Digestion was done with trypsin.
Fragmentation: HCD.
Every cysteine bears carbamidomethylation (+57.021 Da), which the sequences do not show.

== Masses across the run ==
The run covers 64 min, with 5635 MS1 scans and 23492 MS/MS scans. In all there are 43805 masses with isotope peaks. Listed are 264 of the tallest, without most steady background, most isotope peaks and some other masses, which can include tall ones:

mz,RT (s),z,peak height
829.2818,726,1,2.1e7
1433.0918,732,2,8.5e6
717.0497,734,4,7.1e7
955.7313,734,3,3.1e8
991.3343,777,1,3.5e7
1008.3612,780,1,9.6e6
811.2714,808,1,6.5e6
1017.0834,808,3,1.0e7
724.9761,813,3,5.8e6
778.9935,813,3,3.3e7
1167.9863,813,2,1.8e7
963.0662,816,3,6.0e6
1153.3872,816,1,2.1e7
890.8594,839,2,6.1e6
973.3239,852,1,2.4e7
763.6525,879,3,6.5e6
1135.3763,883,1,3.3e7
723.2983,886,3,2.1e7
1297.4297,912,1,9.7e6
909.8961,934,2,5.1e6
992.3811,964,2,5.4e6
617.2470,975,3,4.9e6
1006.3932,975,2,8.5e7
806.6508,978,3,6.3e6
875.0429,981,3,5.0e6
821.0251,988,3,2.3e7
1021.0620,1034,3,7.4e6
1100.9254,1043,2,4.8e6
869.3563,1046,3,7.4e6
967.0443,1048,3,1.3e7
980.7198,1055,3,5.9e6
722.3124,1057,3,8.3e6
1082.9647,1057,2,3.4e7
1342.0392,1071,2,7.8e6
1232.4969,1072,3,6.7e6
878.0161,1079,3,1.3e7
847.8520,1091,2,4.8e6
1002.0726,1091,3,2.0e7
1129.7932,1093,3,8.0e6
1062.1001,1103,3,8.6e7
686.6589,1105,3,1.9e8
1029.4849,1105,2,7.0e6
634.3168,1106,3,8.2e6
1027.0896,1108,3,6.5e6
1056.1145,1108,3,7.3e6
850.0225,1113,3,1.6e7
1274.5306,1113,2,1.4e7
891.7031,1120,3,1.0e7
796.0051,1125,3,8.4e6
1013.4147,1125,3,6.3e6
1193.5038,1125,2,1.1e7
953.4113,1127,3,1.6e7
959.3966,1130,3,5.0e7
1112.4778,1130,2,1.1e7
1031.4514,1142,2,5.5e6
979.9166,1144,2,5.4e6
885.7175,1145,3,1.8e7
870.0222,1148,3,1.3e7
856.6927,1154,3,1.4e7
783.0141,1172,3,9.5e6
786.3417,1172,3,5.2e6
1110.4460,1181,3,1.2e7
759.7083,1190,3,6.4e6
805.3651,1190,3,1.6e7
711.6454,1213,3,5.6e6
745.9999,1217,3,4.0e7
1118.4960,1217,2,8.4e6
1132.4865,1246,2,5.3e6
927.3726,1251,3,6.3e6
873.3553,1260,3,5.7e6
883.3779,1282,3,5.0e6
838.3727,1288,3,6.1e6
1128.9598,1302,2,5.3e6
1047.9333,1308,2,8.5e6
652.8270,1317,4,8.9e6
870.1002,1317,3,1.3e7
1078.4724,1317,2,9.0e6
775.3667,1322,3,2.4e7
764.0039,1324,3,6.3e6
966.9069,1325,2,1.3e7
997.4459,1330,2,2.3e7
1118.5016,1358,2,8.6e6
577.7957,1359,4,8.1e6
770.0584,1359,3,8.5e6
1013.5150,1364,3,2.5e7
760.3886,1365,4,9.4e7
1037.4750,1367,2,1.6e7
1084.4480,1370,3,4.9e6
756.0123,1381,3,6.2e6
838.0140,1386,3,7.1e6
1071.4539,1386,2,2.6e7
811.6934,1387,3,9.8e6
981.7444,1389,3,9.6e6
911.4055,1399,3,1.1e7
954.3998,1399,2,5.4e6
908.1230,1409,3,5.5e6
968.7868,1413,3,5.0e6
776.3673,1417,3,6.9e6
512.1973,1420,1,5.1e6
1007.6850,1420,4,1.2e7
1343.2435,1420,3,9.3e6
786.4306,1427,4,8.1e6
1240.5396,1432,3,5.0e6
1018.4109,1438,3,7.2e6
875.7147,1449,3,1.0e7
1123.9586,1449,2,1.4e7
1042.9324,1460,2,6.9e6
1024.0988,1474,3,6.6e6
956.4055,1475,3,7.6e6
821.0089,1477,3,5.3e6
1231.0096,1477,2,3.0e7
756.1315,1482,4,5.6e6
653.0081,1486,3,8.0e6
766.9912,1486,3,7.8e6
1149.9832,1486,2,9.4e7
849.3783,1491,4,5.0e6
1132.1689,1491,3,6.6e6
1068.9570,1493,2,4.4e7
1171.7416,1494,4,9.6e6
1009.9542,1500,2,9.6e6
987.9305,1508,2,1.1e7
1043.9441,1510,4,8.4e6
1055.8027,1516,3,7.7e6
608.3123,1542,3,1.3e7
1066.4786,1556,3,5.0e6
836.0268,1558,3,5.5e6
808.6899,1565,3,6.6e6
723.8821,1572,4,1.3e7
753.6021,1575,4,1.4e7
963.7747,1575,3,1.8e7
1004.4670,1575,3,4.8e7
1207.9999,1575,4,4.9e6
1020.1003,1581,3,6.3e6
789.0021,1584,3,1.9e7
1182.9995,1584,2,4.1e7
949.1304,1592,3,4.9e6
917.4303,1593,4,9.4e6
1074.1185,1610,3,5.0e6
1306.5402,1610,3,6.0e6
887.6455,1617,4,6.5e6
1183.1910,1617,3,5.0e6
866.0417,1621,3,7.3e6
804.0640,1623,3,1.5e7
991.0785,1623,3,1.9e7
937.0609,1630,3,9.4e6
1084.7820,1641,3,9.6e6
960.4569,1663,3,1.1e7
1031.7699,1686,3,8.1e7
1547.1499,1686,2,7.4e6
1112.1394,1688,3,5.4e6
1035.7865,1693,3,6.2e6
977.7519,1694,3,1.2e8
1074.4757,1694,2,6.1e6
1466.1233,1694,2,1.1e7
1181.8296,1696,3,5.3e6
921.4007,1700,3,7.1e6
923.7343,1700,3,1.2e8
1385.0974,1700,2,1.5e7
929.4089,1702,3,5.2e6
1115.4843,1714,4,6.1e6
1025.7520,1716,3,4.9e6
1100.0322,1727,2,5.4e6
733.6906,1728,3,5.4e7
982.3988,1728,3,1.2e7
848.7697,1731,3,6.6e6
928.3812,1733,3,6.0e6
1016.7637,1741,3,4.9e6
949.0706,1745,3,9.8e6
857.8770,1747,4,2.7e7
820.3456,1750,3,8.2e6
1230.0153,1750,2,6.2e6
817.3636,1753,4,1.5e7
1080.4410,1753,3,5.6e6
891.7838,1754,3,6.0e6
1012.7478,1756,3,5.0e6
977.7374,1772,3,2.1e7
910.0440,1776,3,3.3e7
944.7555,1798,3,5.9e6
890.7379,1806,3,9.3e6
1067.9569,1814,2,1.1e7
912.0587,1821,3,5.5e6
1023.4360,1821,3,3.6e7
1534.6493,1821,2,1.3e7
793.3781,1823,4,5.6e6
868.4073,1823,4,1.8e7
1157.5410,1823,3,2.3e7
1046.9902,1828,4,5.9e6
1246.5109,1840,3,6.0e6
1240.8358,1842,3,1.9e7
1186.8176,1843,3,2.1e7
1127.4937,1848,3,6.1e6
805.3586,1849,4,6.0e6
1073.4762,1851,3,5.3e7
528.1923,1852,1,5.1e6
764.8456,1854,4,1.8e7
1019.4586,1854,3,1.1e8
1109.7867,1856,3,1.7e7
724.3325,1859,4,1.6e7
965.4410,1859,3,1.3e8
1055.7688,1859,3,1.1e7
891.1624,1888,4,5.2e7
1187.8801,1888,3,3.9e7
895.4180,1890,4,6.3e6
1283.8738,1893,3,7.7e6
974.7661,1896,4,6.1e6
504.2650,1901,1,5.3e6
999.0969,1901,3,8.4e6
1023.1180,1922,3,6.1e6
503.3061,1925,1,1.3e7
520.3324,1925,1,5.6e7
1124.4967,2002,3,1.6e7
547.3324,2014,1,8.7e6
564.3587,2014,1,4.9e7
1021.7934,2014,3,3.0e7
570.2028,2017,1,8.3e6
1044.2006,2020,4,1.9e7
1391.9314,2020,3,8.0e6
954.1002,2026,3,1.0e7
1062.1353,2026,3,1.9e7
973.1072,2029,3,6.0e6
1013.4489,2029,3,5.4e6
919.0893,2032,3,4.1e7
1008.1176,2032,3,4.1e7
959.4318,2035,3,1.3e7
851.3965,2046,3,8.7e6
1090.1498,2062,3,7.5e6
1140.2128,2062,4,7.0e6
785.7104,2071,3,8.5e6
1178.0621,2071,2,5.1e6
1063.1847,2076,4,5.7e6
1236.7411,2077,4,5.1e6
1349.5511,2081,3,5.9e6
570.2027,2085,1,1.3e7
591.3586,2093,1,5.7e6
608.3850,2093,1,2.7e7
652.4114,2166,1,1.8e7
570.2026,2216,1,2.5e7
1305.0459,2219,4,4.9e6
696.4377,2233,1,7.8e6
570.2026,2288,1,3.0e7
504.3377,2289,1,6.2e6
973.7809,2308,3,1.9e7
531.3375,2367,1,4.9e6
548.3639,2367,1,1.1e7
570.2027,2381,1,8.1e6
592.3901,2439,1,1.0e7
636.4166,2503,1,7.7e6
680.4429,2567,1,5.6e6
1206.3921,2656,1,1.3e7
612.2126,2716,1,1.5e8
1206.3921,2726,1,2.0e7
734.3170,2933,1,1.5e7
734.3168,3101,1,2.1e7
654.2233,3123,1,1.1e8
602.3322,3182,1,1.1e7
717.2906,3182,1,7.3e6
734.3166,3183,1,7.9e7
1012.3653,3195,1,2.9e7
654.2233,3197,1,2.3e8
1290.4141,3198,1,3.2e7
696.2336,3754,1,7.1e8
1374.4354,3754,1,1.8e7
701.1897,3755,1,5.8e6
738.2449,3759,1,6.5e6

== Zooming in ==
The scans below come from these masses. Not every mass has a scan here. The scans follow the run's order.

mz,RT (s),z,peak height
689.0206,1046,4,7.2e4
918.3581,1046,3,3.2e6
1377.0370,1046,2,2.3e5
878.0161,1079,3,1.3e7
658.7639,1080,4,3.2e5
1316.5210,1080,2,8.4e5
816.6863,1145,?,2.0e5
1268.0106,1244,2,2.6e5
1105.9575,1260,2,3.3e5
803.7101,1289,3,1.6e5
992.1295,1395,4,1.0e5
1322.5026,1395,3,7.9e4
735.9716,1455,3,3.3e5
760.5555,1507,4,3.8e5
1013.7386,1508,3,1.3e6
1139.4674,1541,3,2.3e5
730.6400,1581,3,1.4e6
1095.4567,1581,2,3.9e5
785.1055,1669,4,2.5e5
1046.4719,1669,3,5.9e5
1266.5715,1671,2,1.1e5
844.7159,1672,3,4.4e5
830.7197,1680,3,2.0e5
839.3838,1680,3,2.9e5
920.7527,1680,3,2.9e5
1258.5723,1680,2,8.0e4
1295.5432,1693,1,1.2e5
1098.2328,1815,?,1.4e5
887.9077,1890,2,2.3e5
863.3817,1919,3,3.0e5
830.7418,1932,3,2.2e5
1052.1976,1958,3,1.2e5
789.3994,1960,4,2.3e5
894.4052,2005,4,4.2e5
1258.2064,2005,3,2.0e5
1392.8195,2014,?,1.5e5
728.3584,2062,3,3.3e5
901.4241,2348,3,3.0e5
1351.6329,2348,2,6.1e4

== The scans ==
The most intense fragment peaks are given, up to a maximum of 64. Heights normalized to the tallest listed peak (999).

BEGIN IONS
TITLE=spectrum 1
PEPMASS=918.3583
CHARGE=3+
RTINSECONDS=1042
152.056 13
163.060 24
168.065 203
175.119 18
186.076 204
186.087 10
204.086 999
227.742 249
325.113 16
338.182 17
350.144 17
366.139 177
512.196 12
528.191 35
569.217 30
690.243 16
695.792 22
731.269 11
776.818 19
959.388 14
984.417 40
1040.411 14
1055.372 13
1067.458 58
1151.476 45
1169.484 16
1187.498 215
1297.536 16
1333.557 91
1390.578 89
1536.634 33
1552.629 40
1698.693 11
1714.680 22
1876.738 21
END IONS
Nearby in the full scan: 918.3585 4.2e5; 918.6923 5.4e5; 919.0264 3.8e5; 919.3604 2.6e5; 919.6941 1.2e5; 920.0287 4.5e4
Fragment annotation:
- 175.119: y1 +R
- 338.182: y2 +Y
- 186.087: b2 +NA
- 168.065: HexNAc-2H2O oxonium
- 186.076: HexNAc-H2O oxonium
- 204.086: HexNAc oxonium
- 366.139: HexHexNAc oxonium
- 512.196: HexHexNAcFuc oxonium
- 528.191: Hex2HexNAc oxonium
- 695.792: Y2 2+
- 776.818: Y3 2+
- 984.417: Y0
- 1187.498: Y1
- 1333.557: Y1+Fuc
- 1390.578: Y2
- 1536.634: Y2+Fuc
- 1552.629: Y3
- 1714.680: Y4
- 1876.738: Y5
Leading candidate: N[Glycan:HexNAc4Hex5Fuc1]ASNMEYR
Posterior probability: 90%

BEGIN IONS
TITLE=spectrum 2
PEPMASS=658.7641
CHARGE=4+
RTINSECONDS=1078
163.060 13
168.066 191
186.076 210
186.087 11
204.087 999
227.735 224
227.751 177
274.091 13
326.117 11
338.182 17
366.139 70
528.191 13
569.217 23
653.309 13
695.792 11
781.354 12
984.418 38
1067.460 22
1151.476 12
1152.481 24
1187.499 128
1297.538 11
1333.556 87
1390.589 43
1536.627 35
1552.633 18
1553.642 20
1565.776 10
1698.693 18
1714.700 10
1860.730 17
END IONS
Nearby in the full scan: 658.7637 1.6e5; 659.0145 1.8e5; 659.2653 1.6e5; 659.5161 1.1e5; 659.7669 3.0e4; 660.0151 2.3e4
Fragment annotation:
- 338.182: y2 +YR
- 186.087: b2 +NA
- 168.066: HexNAc-2H2O oxonium
- 186.076: HexNAc-H2O oxonium
- 204.087: HexNAc oxonium
- 366.139: HexHexNAc oxonium
- 528.191: Hex2HexNAc oxonium
- 695.792: Y2 2+
- 984.418: Y0
- 1187.499: Y1
- 1333.556: Y1+Fuc
- 1390.589: Y2
- 1536.627: Y2+Fuc
- 1552.633: Y3
- 1714.700: Y4
- 1553.642: Y3 M+1
Leading candidate: N[Glycan:HexNAc5Hex3Fuc1]ASNMEYR
Posterior probability: 90%

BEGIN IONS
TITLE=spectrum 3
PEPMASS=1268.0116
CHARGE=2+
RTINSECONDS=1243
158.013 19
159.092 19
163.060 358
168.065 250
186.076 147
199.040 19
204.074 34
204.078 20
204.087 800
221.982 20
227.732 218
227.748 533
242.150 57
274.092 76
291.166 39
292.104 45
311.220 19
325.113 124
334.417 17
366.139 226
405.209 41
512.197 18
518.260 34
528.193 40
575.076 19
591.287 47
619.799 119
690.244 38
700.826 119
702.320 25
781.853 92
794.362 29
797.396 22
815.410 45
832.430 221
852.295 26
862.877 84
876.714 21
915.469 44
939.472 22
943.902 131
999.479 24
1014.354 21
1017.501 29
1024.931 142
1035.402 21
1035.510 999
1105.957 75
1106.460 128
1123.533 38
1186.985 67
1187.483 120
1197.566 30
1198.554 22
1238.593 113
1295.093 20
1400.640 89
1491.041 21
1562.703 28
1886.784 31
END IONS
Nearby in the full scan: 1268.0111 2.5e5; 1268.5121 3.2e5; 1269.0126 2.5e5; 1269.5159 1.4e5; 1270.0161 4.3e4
Fragment annotation:
- 291.166: y3 +GSK
- 405.209: y4 +N
- 591.287: y5 +W
- 242.150: b2 +LQ
- 702.320: y6-NH3
- 168.065: HexNAc-2H2O oxonium
- 186.076: HexNAc-H2O oxonium
- 204.087: HexNAc oxonium
- 366.139: HexHexNAc oxonium
- 518.260: Y1 2+
- 528.193: Hex2HexNAc oxonium
- 619.799: Y2 2+
- 700.826: Y3 2+
- 781.853: Y4 2+
- 832.430: Y0
- 862.877: Y5 2+
- 1035.510: Y1
- 1238.593: Y2
- 1400.640: Y3
- 1562.703: Y4
- 159.092: immonium W
Leading candidate: LQWNGSK, glycosylated (about 1703 Da of glycan, composition uncertain)
Posterior probability: 90%

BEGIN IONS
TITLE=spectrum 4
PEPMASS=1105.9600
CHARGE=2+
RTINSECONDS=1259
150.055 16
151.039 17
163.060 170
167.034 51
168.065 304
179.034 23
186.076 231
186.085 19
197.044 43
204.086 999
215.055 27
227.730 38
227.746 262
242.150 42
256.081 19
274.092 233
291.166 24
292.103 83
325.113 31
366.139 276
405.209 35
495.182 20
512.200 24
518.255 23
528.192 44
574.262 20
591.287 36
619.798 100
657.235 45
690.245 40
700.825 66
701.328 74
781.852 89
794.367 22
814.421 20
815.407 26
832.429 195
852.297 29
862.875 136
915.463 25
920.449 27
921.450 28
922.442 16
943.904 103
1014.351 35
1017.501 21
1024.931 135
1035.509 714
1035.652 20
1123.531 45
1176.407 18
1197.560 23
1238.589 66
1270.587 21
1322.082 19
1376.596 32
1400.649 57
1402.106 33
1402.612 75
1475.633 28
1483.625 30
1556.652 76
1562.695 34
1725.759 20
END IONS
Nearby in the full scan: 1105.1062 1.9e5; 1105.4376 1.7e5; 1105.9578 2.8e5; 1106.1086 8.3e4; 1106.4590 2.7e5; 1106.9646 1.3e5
Fragment annotation:
- 291.166: y3 +GSK
- 405.209: y4 +N
- 591.287: y5 +W
- 242.150: b2 +LQ
- 574.262: y5-NH3
- 701.328: y6-H2O
- 168.065: HexNAc-2H2O oxonium
- 186.076: HexNAc-H2O oxonium
- 204.086: HexNAc oxonium
- 366.139: HexHexNAc oxonium
- 518.255: Y1 2+
- 528.192: Hex2HexNAc oxonium
- 619.798: Y2 2+
- 700.825: Y3 2+
- 781.852: Y4 2+
- 832.429: Y0
- 862.875: Y5 2+
- 1035.509: Y1
- 1238.589: Y2
- 1400.649: Y3
- 1562.695: Y4
Leading candidate: LQWNGSK, glycosylated (about 1378 Da of glycan, composition uncertain)
Posterior probability: 90%

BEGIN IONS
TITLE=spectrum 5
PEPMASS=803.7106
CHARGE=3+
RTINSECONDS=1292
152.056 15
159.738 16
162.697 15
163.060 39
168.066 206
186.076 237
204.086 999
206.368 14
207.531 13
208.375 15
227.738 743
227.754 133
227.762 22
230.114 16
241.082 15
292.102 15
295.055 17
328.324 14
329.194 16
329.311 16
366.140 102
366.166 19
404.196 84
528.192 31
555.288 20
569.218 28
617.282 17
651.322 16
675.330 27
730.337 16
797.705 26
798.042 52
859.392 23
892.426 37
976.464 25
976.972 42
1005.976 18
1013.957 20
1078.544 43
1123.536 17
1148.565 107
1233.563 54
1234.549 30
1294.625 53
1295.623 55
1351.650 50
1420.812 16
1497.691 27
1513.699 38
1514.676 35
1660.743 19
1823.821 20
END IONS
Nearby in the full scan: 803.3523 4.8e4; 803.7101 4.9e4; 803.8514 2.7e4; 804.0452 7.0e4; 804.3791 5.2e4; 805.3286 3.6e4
Fragment annotation:
- 329.194: y3 +PGR
- 555.288: y5 +PE
- 892.426: y17 2+
- 976.464: b19 2+
- 241.082: b2-NH3
- 230.114: a2
- 797.705: precursor-H2O 3+
- 798.042: precursor-NH3 3+
- 976.972: b19 2+ M+1
Leading candidate: QEEAPAPTQEDTGATEAKPEPGR
Posterior probability: 60%

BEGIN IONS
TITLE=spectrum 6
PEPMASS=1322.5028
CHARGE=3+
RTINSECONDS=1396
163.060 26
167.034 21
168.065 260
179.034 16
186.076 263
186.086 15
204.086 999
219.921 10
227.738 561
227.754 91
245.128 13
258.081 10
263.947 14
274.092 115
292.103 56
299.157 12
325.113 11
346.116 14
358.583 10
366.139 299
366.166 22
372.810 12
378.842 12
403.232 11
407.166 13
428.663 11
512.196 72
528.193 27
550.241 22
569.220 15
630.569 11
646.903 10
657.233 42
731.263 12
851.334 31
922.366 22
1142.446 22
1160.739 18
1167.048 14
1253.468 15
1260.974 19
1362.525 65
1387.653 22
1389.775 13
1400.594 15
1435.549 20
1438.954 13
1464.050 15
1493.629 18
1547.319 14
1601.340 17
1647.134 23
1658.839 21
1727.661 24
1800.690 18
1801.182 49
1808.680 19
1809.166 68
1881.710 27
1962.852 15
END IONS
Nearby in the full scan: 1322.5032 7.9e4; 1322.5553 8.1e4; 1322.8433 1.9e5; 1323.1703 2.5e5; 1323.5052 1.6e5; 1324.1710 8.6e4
Fragment annotation:
- 550.241: y4
- 851.334: y7 +GED
- 922.366: y8 +A
- 1142.446: y10 +GY
- 186.086: b2 +GQ
- 346.116: b3 +C
- 1727.661: b16
- 1253.468: y11-H2O
- 168.065: HexNAc-2H2O oxonium
- 186.076: HexNAc-H2O oxonium
- 204.086: HexNAc oxonium
- 366.139: HexHexNAc oxonium
- 512.196: HexHexNAcFuc oxonium
- 528.193: Hex2HexNAc oxonium
- 1260.974: Y0 2+
- 1362.525: Y1 2+
- 1435.549: Y1+Fuc 2+
- 1464.050: Y2 2+
Leading candidate: GQCANGTCLCQEGYAGEDCSQR plus an N-glycan near 1445 Da; its composition is open
Posterior probability: 90%

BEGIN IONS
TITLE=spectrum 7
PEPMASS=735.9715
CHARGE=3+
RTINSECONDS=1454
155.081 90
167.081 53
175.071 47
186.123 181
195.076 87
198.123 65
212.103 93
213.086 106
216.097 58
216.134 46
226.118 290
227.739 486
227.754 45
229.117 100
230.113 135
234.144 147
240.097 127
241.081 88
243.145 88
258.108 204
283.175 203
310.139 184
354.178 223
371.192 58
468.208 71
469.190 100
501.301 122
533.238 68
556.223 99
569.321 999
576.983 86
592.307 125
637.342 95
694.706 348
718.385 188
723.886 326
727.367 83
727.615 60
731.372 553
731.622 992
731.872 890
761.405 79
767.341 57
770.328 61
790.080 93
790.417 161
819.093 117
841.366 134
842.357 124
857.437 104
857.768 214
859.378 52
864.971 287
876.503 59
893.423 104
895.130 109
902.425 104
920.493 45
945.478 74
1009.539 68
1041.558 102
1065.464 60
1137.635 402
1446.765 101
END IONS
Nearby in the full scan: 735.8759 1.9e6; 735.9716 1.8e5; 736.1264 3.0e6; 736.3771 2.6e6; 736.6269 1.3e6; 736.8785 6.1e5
Fragment annotation:
- 767.341: y9
- 1065.464: y13
- 533.238: y13 2+
Leading candidate: NM[Oxidation]GGPYGGGNYGPGGSGGSGGYGGR
Posterior probability: 60%
Probably co-isolated: QELDSSQAPQQPGKPPDPGRPTQPGLSK, charge 4, m/z 735.88; its peaks: y2 234.144, b2 258.108, b3 371.192, y5 501.301, b8 859.378, y11 1137.635, y14 1446.765

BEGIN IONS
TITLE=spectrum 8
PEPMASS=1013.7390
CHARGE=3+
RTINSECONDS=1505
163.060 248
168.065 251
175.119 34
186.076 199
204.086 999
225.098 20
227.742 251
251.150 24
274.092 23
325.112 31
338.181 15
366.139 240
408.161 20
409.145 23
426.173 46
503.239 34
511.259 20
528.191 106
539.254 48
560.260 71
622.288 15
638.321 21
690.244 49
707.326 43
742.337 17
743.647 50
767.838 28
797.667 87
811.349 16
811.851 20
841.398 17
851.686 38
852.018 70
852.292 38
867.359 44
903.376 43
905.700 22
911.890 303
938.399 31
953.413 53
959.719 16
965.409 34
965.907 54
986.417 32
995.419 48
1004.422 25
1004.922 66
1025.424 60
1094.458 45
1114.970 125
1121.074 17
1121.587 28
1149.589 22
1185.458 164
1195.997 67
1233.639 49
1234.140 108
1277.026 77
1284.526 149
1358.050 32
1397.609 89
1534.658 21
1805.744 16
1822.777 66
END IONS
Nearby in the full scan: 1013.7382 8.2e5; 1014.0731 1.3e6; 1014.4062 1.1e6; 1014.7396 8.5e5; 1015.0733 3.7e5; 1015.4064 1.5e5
Fragment annotation:
- 175.119: y1 +R
- 503.239: y4 +PCA
- 560.260: y5 +G
- 707.326: y6 +F
- 867.359: y7 +C
- 938.399: y8 +A
- 1025.424: y9 +S
- 1185.458: y10 +C
- 1284.526: y11 +V
- 1397.609: y12 +L
- 1534.658: y13 +H
- 767.838: y13 2+
- 811.349: y14 2+ +S
- 426.173: b4
- 539.254: b5 +L
- 638.321: b6 +V
- 408.161: b4-H2O
- 409.145: b4-NH3
- 511.259: a5
- 168.065: HexNAc-2H2O oxonium
- 186.076: HexNAc-H2O oxonium
- 204.086: HexNAc oxonium
- 366.139: HexHexNAc oxonium
- 528.191: Hex2HexNAc oxonium
- 743.647: Y2 3+
- 797.667: Y3 3+
- 851.686: Y4 3+
- 905.700: Y5 3+
- 911.890: Y0 2+
- 1114.970: Y2 2+
- 1195.997: Y3 2+
- 1277.026: Y4 2+
- 1358.050: Y5 2+
- 1822.777: Y0
- 225.098: SH internal
- 251.150: HL internal
- 338.181: SHL internal
- 811.851: y14 2+ M+1
- 852.018: Y4 3+ M+1
Leading candidate: N[Glycan:HexNAc2Hex5]SSHLVCSACFGPCAR
Posterior probability: 90%

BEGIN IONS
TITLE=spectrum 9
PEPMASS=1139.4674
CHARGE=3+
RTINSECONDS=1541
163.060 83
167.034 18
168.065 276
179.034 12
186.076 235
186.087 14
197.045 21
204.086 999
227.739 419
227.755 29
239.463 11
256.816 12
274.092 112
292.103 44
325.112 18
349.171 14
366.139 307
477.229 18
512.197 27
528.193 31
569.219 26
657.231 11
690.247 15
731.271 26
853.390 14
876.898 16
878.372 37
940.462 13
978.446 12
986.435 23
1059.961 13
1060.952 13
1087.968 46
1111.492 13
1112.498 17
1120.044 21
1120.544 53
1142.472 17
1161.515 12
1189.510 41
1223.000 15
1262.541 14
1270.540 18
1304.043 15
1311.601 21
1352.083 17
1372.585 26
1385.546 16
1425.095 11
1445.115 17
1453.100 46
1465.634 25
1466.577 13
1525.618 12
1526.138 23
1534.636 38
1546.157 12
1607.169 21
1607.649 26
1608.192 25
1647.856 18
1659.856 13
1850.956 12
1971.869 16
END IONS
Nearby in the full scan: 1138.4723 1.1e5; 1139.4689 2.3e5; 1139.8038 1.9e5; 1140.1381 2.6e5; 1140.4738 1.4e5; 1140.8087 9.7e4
Fragment annotation:
- 349.171: y3 +DSK
- 477.229: y4 +Q
- 1111.492: y9
- 1311.601: y11 +SL
- 731.271: b7-NH3
- 168.065: HexNAc-2H2O oxonium
- 186.076: HexNAc-H2O oxonium
- 204.086: HexNAc oxonium
- 366.139: HexHexNAc oxonium
- 512.197: HexHexNAcFuc oxonium
- 528.193: Hex2HexNAc oxonium
- 986.435: Y0 2+
- 1087.968: Y1 2+
- 1189.510: Y2 2+
- 1262.541: Y2+Fuc 2+
- 1270.540: Y3 2+
- 1971.869: Y0
- 1112.498: y9 M+1
Leading candidate: VCTGNESLEENYVQDSK, glycosylated (about 1445 Da of glycan, composition uncertain)
Posterior probability: 90%

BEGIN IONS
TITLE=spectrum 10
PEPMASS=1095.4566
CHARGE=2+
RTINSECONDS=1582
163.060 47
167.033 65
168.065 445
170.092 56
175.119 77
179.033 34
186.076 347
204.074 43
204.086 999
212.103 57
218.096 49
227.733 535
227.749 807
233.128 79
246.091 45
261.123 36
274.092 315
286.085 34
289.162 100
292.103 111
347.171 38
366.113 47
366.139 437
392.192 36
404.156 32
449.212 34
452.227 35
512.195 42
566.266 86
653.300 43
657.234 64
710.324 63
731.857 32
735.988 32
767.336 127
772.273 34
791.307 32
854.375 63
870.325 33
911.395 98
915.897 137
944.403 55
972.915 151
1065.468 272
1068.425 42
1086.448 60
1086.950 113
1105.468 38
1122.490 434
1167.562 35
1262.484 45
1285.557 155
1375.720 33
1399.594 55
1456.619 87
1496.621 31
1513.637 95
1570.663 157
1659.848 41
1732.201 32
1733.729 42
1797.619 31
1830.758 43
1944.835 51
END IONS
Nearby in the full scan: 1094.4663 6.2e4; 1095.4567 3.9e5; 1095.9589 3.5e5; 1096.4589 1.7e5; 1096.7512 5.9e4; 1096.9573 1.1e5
Fragment annotation:
- 175.119: y1 +R
- 289.162: y3 +GG
- 452.227: y4 +Y
- 566.266: y6 +GG
- 653.300: y7 +S
- 710.324: y8 +G
- 767.336: y9 +G
- 854.375: y10 +S
- 911.395: y11 +G
- 1065.468: y13 +PG
- 1122.490: y14 +G
- 1285.557: y15 +Y
- 1399.594: y16 +N
- 1456.619: y17 +G
- 1513.637: y18 +G
- 1570.663: y19 +G
- 1733.729: y20 +Y
- 1830.758: y21 +P
- 915.897: y21 2+
- 944.403: y22 2+ +G
- 1944.835: y23 +G
- 972.915: y23 2+
- 246.091: b2 +NM
- 791.307: b9
- 1068.425: b11 +NY
- 1105.468: y14-NH3
- 1496.621: y18-NH3
- 286.085: b3-NH3
- 1262.484: b14-NH3
- 218.096: a2
- 1086.448: precursor-H2O 2+
- 1086.950: precursor-NH3 2+
- 212.103: GGP internal
Leading candidate: NMGGPYGGGNYGPGGSGGSGGYGGR
Posterior probability: 99%

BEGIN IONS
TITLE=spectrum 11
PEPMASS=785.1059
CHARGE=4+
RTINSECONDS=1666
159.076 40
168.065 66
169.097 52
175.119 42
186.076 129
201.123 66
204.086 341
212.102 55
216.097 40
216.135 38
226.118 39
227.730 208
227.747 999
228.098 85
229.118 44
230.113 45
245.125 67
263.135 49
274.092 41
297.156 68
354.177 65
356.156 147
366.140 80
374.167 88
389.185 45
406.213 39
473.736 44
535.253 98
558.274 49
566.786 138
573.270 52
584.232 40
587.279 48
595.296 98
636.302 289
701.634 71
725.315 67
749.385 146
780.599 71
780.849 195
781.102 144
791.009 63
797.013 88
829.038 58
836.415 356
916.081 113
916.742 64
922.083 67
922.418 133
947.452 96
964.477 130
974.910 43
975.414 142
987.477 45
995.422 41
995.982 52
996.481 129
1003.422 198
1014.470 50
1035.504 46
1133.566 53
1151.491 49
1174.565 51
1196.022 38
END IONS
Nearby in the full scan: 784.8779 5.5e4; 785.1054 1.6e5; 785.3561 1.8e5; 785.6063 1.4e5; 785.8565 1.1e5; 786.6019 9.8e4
Fragment annotation:
- 406.213: y3 +QMK
- 535.253: y4 +E
- 636.302: y5 +T
- 749.385: y6 +L
- 836.415: y7 +S
- 964.477: y8 +Q
- 1035.504: y9 +A
- 566.786: y10 2+ +P
- 595.296: y11 2+ +G
- 922.083: y27 3+
- 374.167: b4
- 974.910: b20 2+
- 1003.422: b21 2+ +G
- 1151.491: b24 2+ +PAQ
- 389.185: y3-NH3
- 947.452: y8-NH3
- 473.736: y8-H2O 2+
- 558.274: y10-NH3 2+
- 228.098: b3-H2O
- 356.156: b4-H2O
- 780.599: precursor-H2O 4+
- 780.849: precursor-NH3 4+
- 226.118: GPA internal
- 297.156: PAQ internal
- 354.177: GPAQ internal
- 781.102: precursor-NH3 4+ M+1
- 922.418: y27 3+ M+1
Leading candidate: SGTQPSSCSSEVSKPDGAGEGPAQSLTEQMK
Posterior probability: 90%

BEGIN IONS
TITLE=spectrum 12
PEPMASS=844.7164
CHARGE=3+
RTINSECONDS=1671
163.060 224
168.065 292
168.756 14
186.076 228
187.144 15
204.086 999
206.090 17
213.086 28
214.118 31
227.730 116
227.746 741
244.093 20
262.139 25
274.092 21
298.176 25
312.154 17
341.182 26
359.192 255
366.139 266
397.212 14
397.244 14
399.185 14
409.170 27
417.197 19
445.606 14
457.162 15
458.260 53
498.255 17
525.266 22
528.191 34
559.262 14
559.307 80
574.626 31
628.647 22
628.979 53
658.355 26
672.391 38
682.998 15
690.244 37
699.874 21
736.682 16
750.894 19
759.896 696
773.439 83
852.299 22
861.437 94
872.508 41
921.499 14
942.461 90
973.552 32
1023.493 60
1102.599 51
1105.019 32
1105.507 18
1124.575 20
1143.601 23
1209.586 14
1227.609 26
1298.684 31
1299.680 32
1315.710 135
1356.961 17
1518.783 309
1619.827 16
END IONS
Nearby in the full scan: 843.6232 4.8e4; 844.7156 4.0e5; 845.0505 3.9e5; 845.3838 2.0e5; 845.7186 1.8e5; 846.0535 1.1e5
Fragment annotation:
- 262.139: y2 +DK
- 359.192: y3 +P
- 458.260: y4 +V
- 559.307: y5 +T
- 672.391: y6 +I
- 773.439: y7 +T
- 872.508: y8 +V
- 973.552: y9 +T
- 1102.599: y10 +E
- 214.118: b2 +VN
- 341.182: y3-H2O
- 525.266: b5-H2O
- 168.065: HexNAc-2H2O oxonium
- 186.076: HexNAc-H2O oxonium
- 204.086: HexNAc oxonium
- 366.139: HexHexNAc oxonium
- 528.191: Hex2HexNAc oxonium
- 574.626: Y2 3+
- 628.647: Y3 3+
- 658.355: Y0 2+
- 736.682: Y5 3+
- 759.896: Y1 2+
- 861.437: Y2 2+
- 942.461: Y3 2+
- 1023.493: Y4 2+
- 1315.710: Y0
- 1518.783: Y1
- 213.086: PD internal
- 244.093: NE internal
- 298.176: TVP internal
- 312.154: VPD internal
Leading candidate: VN[Glycan:HexNAc2Hex5]ETVTITVPDK
Posterior probability: 90%

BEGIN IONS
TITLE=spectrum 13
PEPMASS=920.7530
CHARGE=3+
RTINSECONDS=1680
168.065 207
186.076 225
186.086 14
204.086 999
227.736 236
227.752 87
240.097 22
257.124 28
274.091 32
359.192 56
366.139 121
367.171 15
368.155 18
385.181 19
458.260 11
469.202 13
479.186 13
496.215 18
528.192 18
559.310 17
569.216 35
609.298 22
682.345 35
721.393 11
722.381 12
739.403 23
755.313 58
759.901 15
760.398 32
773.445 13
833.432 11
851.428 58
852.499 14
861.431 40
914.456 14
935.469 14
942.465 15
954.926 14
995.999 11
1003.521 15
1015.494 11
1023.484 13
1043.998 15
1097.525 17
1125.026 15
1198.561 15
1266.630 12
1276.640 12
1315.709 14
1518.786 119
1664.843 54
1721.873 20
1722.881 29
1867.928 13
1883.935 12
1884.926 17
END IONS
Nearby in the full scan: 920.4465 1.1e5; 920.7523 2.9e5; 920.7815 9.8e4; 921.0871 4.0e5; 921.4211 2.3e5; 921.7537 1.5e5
Fragment annotation:
- 359.192: y3 +PDK
- 458.260: y4 +V
- 559.310: y5 +T
- 773.445: y7 +TI
- 739.403: b7-H2O
- 168.065: HexNAc-2H2O oxonium
- 186.076: HexNAc-H2O oxonium
- 204.086: HexNAc oxonium
- 366.139: HexHexNAc oxonium
- 528.192: Hex2HexNAc oxonium
- 759.901: Y1 2+
- 861.431: Y2 2+
- 942.465: Y3 2+
- 1023.484: Y4 2+
- 1315.709: Y0
- 1518.786: Y1
- 1664.843: Y1+Fuc
- 1721.873: Y2
- 1867.928: Y2+Fuc
- 1883.935: Y3
- 1722.881: Y2 M+1
- 1884.926: Y3 M+1
Leading candidate: VN[Glycan:HexNAc4Hex3Fuc1]ETVTITVPDK
Posterior probability: 90%

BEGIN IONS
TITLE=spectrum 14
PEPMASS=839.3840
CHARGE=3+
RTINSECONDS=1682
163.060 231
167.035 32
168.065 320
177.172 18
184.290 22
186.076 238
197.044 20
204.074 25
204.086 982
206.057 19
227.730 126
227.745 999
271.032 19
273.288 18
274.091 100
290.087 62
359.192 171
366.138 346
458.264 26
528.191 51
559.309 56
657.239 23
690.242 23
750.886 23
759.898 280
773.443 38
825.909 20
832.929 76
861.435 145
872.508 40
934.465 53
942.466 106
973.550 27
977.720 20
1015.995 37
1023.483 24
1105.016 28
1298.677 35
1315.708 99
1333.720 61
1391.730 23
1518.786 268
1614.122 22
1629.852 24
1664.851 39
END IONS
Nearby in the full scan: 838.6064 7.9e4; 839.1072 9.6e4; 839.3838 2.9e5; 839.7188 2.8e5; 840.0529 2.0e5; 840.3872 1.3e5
Fragment annotation:
- 359.192: y3 +PDK
- 458.264: y4 +V
- 559.309: y5 +T
- 773.443: y7 +TI
- 872.508: y8 +V
- 973.550: y9 +T
- 168.065: HexNAc-2H2O oxonium
- 186.076: HexNAc-H2O oxonium
- 204.086: HexNAc oxonium
- 366.138: HexHexNAc oxonium
- 528.191: Hex2HexNAc oxonium
- 759.898: Y1 2+
- 832.929: Y1+Fuc 2+
- 861.435: Y2 2+
- 934.465: Y2+Fuc 2+
- 942.466: Y3 2+
- 1023.483: Y4 2+
- 1315.708: Y0
- 1518.786: Y1
- 1664.851: Y1+Fuc
Leading candidate: VN[Glycan:HexNAc2Hex4Fuc1]ETVTITVPDK
Posterior probability: 90%

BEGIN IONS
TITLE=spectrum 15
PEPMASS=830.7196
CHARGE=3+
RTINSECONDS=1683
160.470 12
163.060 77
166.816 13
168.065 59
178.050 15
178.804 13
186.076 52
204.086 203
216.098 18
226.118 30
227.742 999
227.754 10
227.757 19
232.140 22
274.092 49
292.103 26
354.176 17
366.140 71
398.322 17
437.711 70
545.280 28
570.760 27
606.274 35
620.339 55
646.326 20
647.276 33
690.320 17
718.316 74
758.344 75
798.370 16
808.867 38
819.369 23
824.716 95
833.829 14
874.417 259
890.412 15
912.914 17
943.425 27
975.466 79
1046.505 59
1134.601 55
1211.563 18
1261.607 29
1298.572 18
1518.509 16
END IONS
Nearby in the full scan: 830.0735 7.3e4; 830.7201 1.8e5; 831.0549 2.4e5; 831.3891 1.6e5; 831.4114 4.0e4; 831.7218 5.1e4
Fragment annotation:
- 232.140: y2 +GR
- 545.280: y5 +QGQ
- 646.326: y6 +T
- 874.417: y8 +PM
- 437.711: y8 2+
- 975.466: y9 +T
- 1046.505: y10 +A
- 1261.607: y12 +SQ
- 647.276: b6
- 718.316: b7 +A
- 943.425: b9 +PQ
- 620.339: b7-H3PO4
- 1298.572: b13-H2O
- 690.320: a7
- 824.716: precursor-H2O 3+
- 354.176: PQQ internal
Leading candidate: LPS[Phospho]PTAAPQQSASQATPMTQGQGR
Posterior probability: 75%
Could also be: LPSPT[Phospho]AAPQQSASQATPMTQGQGR, 5%

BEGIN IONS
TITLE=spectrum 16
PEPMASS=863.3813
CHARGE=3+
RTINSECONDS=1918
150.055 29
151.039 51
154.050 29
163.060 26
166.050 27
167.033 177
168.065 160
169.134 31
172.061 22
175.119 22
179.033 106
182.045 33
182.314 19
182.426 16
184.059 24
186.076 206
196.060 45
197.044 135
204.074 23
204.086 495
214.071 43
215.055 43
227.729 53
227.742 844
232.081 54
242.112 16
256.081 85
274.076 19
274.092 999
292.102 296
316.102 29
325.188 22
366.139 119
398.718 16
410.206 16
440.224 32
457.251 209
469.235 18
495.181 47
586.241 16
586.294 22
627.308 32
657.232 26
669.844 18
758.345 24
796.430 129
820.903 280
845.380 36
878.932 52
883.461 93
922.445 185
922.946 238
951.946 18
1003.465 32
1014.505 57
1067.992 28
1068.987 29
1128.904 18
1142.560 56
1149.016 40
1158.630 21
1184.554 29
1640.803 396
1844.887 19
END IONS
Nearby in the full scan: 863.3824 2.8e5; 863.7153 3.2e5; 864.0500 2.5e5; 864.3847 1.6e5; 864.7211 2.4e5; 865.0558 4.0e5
Fragment annotation:
- 175.119: y1 +R
- 457.251: y4 +PQG
- 586.294: y5 +E
- 796.430: y7 +PL
- 398.718: y7 2+
- 883.461: y8 +S
- 1014.505: y9 +M
- 1142.560: y10 +Q
- 669.844: y12 2+ +PV
- 627.308: b7
- 758.345: b8 +M
- 845.380: b9 +S
- 1184.554: b12 +PLE
- 440.224: y4-NH3
- 168.065: HexNAc-2H2O oxonium
- 186.076: HexNAc-H2O oxonium
- 204.086: HexNAc oxonium
- 274.092: NeuAc-H2O oxonium
- 292.102: NeuAc oxonium
- 366.139: HexHexNAc oxonium
- 657.232: HexHexNAcNeuAc oxonium
- 820.903: Y0 2+
- 922.445: Y1 2+
- 1640.803: Y0
- 242.112: SGP internal
- 325.188: PVQ internal
- 922.946: Y1 2+ M+1
Leading candidate: ASSGPVQMSPLEPQGR plus O-linked sugar of composition HexNAc1Hex1NeuAc2 (+947.323 Da), site not determined
Posterior probability: 90%

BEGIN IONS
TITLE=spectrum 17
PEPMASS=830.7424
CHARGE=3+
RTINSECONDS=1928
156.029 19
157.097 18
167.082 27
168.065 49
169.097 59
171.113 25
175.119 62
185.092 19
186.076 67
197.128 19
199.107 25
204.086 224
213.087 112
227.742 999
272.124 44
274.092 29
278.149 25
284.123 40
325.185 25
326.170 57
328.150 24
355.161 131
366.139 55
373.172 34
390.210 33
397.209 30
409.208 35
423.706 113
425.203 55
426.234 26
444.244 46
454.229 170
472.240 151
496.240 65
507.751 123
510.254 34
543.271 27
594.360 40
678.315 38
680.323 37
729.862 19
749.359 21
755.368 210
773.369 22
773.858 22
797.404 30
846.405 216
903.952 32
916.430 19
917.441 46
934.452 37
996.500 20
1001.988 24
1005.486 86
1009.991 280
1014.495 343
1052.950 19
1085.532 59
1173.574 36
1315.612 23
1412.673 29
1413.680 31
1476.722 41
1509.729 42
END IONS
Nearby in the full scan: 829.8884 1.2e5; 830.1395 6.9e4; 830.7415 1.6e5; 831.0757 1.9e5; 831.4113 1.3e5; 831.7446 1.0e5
Fragment annotation:
- 175.119: y1 +R
- 678.315: y6
- 749.359: y7 +A
- 846.405: y8 +P
- 423.706: y8 2+
- 917.441: y9 +A
- 1014.495: y10 +P
- 507.751: y10 2+
- 1085.532: y11 +A
- 543.271: y11 2+
- 1315.612: y13 +TE
- 1412.673: y14 +P
- 1509.729: y15 +P
- 755.368: y15 2+
- 903.952: y18 2+ +LPS
- 1009.991: y20 2+ +PD
- 272.124: b3 +AAE
- 373.172: b4 +T
- 472.240: b5 +V
- 797.404: b8 +PDL
- 1476.722: b15
- 355.161: b4-H2O
- 454.229: b5-H2O
- 444.244: a5
- 157.097: PS-CO internal
- 167.082: PS-H2O internal
- 169.097: AP internal
- 171.113: PT-CO internal
- 185.092: PS internal
- 197.128: VP internal
- 199.107: PT internal
- 213.087: PD internal
- 326.170: PDL internal
- 328.150: PTE internal
- 425.203: PPTE internal
- 496.240: PPTEA internal
- 510.254: PDLPS internal
- 1413.680: y14 M+1
Leading candidate: AAETVPDLPSPPTEAPAPASNTSNR
Posterior probability: 99%

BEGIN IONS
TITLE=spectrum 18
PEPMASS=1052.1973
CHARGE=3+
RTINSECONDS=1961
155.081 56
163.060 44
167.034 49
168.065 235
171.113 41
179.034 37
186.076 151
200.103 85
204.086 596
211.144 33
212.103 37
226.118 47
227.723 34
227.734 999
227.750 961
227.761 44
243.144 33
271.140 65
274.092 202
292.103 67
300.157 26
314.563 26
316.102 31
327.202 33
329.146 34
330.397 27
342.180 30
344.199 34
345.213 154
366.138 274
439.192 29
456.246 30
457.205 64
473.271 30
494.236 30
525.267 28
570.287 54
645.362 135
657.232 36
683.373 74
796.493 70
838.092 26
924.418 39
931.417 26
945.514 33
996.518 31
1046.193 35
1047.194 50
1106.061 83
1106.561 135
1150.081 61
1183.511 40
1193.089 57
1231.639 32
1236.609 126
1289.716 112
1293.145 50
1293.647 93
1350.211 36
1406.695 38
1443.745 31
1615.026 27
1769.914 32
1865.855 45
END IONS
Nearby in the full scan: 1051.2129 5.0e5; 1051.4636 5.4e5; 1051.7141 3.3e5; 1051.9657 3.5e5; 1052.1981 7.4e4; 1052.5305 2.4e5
Fragment annotation:
- 345.213: y3 +PTK
- 473.271: y4 +Q
- 796.493: y7 +PLL
- 1289.716: y13
- 645.362: y13 2+
- 1769.914: y18
- 1106.061: y22 2+
- 1193.089: y24 2+ +SS
- 1236.609: y25 2+ +S
- 1293.145: y26 2+ +L
- 200.103: b3 +GAA
- 271.140: b4 +A
- 342.180: b5 +A
- 457.205: b6 +D
- 570.287: b7 +L
- 683.373: b8 +L
- 1865.855: b20
- 327.202: y3-H2O
- 456.246: y4-NH3
- 439.192: b6-H2O
- 924.418: b20-H2O 2+
- 243.144: a4
- 1046.193: precursor-H2O 3+
- 212.103: PGG internal
- 300.157: ADL internal
- 329.146: AAAD internal
- 494.236: PPGGGQ internal
- 1106.561: y22 2+ M+1
- 1293.647: y26 2+ M+1
Leading candidate: GAAAADLLSSSPESQHGGTQPPGGGQPLLQPTK
Posterior probability: 90%

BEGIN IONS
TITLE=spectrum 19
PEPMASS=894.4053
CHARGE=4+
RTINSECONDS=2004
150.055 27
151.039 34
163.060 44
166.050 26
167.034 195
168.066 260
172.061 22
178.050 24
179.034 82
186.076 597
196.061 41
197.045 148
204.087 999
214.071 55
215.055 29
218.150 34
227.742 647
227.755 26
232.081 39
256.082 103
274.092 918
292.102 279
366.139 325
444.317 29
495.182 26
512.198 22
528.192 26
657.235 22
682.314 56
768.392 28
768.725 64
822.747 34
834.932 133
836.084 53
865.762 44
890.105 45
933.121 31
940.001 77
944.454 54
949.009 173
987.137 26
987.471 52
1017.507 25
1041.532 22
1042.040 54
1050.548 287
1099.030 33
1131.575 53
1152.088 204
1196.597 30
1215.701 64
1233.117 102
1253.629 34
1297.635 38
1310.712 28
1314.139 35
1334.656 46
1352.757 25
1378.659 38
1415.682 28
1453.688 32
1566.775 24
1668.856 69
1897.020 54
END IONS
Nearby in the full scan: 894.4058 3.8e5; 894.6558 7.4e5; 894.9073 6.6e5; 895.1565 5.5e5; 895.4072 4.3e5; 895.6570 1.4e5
Fragment annotation: no ion series assigned
Leading candidate: no reliable match

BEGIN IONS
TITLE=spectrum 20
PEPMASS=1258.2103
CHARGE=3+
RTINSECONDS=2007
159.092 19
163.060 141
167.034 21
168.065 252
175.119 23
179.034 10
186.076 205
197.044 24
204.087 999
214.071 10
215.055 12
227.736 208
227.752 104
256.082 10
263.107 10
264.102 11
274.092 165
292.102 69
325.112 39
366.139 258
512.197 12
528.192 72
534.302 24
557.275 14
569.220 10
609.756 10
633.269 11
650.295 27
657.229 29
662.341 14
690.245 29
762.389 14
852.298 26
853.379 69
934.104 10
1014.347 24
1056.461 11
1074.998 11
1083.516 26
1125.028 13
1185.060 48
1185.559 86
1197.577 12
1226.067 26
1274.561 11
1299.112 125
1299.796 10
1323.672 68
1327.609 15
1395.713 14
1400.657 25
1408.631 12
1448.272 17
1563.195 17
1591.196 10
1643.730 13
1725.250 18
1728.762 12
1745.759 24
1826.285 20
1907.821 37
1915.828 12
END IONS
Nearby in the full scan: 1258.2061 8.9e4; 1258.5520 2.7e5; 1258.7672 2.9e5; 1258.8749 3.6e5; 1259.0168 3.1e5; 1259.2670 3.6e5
Fragment annotation:
- 175.119: y1 +R
- 534.302: y4 +PYV
- 762.389: y6 +NN
- 1323.672: y11
- 662.341: y11 2+
- 1083.516: y19 2+
- 1074.998: y19-NH3 2+
- 168.065: HexNAc-2H2O oxonium
- 186.076: HexNAc-H2O oxonium
- 204.087: HexNAc oxonium
- 366.139: HexHexNAc oxonium
- 528.192: Hex2HexNAc oxonium
- 934.104: Y2 3+
- 1197.577: Y0 2+
- 1299.112: Y1 2+
- 1400.657: Y2 2+
- 1643.730: Y5 2+
Leading candidate: LDPPCTNTTAPSTYLNNPYVR carrying about 1378 Da of N-glycan of unsettled composition
Posterior probability: 90%

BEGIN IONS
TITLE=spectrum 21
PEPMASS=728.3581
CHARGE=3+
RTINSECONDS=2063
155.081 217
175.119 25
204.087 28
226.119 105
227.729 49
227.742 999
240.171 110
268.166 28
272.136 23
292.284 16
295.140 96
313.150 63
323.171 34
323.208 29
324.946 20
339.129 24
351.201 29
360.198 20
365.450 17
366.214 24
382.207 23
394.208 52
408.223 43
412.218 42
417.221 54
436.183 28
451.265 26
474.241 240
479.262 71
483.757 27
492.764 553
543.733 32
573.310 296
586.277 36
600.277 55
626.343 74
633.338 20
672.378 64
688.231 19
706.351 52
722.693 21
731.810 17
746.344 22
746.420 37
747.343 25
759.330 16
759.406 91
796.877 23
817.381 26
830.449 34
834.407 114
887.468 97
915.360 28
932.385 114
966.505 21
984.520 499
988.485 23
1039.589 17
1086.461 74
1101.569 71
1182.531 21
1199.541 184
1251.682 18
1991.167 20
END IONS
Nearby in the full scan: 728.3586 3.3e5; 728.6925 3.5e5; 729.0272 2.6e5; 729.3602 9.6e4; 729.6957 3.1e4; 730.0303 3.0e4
Fragment annotation:
- 175.119: y1 +R
- 360.198: y4 +AGG
- 417.221: y5 +G
- 474.241: y6 +G
- 573.310: y7 +V
- 672.378: y8 +V
- 759.406: y9 +S
- 830.449: y10 +A
- 887.468: y11 +G
- 984.520: y12 +P
- 492.764: y12 2+
- 1251.682: y15 +PGI
- 626.343: y15 2+
- 932.385: b10
- 1086.461: b12 +PG
- 1199.541: b13 +I
- 272.136: y3-NH3
- 966.505: y12-H2O
- 483.757: y12-H2O 2+
- 688.231: b7-NH3
- 706.351: b8-H3PO4
- 834.407: b10-H3PO4
- 915.360: b10-NH3
- 988.485: b12-H3PO4
- 1101.569: b13-H3PO4
- 155.081: PG internal
- 226.119: GAP internal
- 268.166: PGI internal
- 313.150: PGAS internal
- 351.201: PPGV internal
- 382.207: PGVGA internal
- 408.223: PPGVG internal
- 412.218: PGASV internal
- 479.262: PPGVGA internal
Leading candidate: QSGT[Phospho]PPGVGAPGIPGASVVGGAGGR
Posterior probability: 75%
Could also be: QS[Phospho]GTPPGVGAPGIPGASVVGGAGGR, 20%

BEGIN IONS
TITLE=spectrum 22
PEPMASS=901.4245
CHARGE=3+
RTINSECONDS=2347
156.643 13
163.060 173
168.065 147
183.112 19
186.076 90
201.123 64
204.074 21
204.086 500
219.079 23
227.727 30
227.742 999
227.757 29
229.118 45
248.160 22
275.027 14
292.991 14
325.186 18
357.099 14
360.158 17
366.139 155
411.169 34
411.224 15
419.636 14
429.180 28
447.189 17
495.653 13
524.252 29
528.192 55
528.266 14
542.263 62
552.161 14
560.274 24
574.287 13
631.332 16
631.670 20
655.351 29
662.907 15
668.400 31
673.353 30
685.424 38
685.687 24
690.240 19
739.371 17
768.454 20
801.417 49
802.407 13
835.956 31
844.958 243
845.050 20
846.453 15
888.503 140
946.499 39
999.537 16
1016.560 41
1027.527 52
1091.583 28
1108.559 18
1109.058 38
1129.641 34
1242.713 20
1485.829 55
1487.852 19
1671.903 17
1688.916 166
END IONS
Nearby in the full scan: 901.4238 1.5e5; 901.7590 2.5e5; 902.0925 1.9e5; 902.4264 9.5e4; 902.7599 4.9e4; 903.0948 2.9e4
Fragment annotation:
- 248.160: y2 +TK
- 685.424: y6
- 229.118: b2 +EV
- 360.158: b3 +M
- 447.189: b4 +S
- 560.274: b5 +L
- 673.353: b6 +L
- 801.417: b7 +Q
- 668.400: y6-NH3
- 429.180: b4-H2O
- 542.263: b5-H2O
- 655.351: b6-H2O
- 1108.559: b10-NH3
- 201.123: a2
- 168.065: HexNAc-2H2O oxonium
- 186.076: HexNAc-H2O oxonium
- 204.086: HexNAc oxonium
- 366.139: HexHexNAc oxonium
- 528.192: Hex2HexNAc oxonium
- 631.332: Y2 3+
- 739.371: Y4 3+
- 844.958: Y1 2+
- 946.499: Y2 2+
- 1027.527: Y3 2+
- 1485.829: Y0
- 1688.916: Y1
- 219.079: MS internal
- 325.186: PLN internal
- 631.670: Y2 3+ M+1
Leading candidate: EVMSLLQPLN[Glycan:HexNAc2Hex5]ITK
Posterior probability: 90%

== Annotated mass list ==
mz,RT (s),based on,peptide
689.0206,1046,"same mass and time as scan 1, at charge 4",N[Glycan:HexNAc4Hex5Fuc1]ASNMEYR
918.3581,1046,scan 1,N[Glycan:HexNAc4Hex5Fuc1]ASNMEYR
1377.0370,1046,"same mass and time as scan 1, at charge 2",N[Glycan:HexNAc4Hex5Fuc1]ASNMEYR
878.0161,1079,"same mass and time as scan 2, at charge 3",N[Glycan:HexNAc5Hex3Fuc1]ASNMEYR
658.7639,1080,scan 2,N[Glycan:HexNAc5Hex3Fuc1]ASNMEYR
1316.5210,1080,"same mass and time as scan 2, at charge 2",N[Glycan:HexNAc5Hex3Fuc1]ASNMEYR
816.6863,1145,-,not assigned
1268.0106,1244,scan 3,"LQWNGSK, glycosylated (about 1703 Da of glycan, composition uncertain)"
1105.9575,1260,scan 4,"LQWNGSK with an N-glycan of about 1378 Da, composition not settled"
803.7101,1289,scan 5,QEEAPAPTQEDTGATEAKPEPGR (uncertain)
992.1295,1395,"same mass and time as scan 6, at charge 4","GQCANGTCLCQEGYAGEDCSQR, glycosylated (about 1445 Da of glycan, composition uncertain)"
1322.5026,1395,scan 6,"GQCANGTCLCQEGYAGEDCSQR with an N-glycan of about 1445 Da, composition not settled"
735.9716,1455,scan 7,NM[Oxidation]GGPYGGGNYGPGGSGGSGGYGGR (uncertain)
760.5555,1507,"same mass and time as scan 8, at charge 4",N[Glycan:HexNAc2Hex5]SSHLVCSACFGPCAR
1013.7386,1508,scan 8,N[Glycan:HexNAc2Hex5]SSHLVCSACFGPCAR
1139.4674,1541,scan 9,VCTGNESLEENYVQDSK carrying about 1445 Da of N-glycan of unsettled composition
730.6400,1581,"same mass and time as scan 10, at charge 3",NMGGPYGGGNYGPGGSGGSGGYGGR
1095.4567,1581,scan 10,NMGGPYGGGNYGPGGSGGSGGYGGR
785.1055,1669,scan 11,SGTQPSSCSSEVSKPDGAGEGPAQSLTEQMK
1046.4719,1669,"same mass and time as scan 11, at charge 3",SGTQPSSCSSEVSKPDGAGEGPAQSLTEQMK
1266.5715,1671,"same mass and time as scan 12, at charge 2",VN[Glycan:HexNAc2Hex5]ETVTITVPDK
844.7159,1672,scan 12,VN[Glycan:HexNAc2Hex5]ETVTITVPDK
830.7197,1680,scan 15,LPS[Phospho]PTAAPQQSASQATPMTQGQGR (uncertain)
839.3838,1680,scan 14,VN[Glycan:HexNAc2Hex4Fuc1]ETVTITVPDK
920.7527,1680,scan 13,VN[Glycan:HexNAc4Hex3Fuc1]ETVTITVPDK
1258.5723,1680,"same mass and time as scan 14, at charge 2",VN[Glycan:HexNAc2Hex4Fuc1]ETVTITVPDK
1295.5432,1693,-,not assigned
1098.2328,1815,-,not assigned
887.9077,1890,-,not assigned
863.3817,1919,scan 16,ASSGPVQMSPLEPQGR with O-linked sugar of composition HexNAc1Hex1NeuAc2 (+947.323 Da); the site is not settled
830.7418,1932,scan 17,AAETVPDLPSPPTEAPAPASNTSNR
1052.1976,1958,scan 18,GAAAADLLSSSPESQHGGTQPPGGGQPLLQPTK
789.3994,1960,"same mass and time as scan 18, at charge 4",GAAAADLLSSSPESQHGGTQPPGGGQPLLQPTK
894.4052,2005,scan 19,not assigned
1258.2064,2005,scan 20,"LDPPCTNTTAPSTYLNNPYVR with an N-glycan of about 1378 Da, composition not settled"
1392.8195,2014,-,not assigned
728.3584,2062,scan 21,QSGT[Phospho]PPGVGAPGIPGASVVGGAGGR (site uncertain)
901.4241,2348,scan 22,EVMSLLQPLN[Glycan:HexNAc2Hex5]ITK
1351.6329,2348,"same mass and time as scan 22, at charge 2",EVMSLLQPLN[Glycan:HexNAc2Hex5]ITK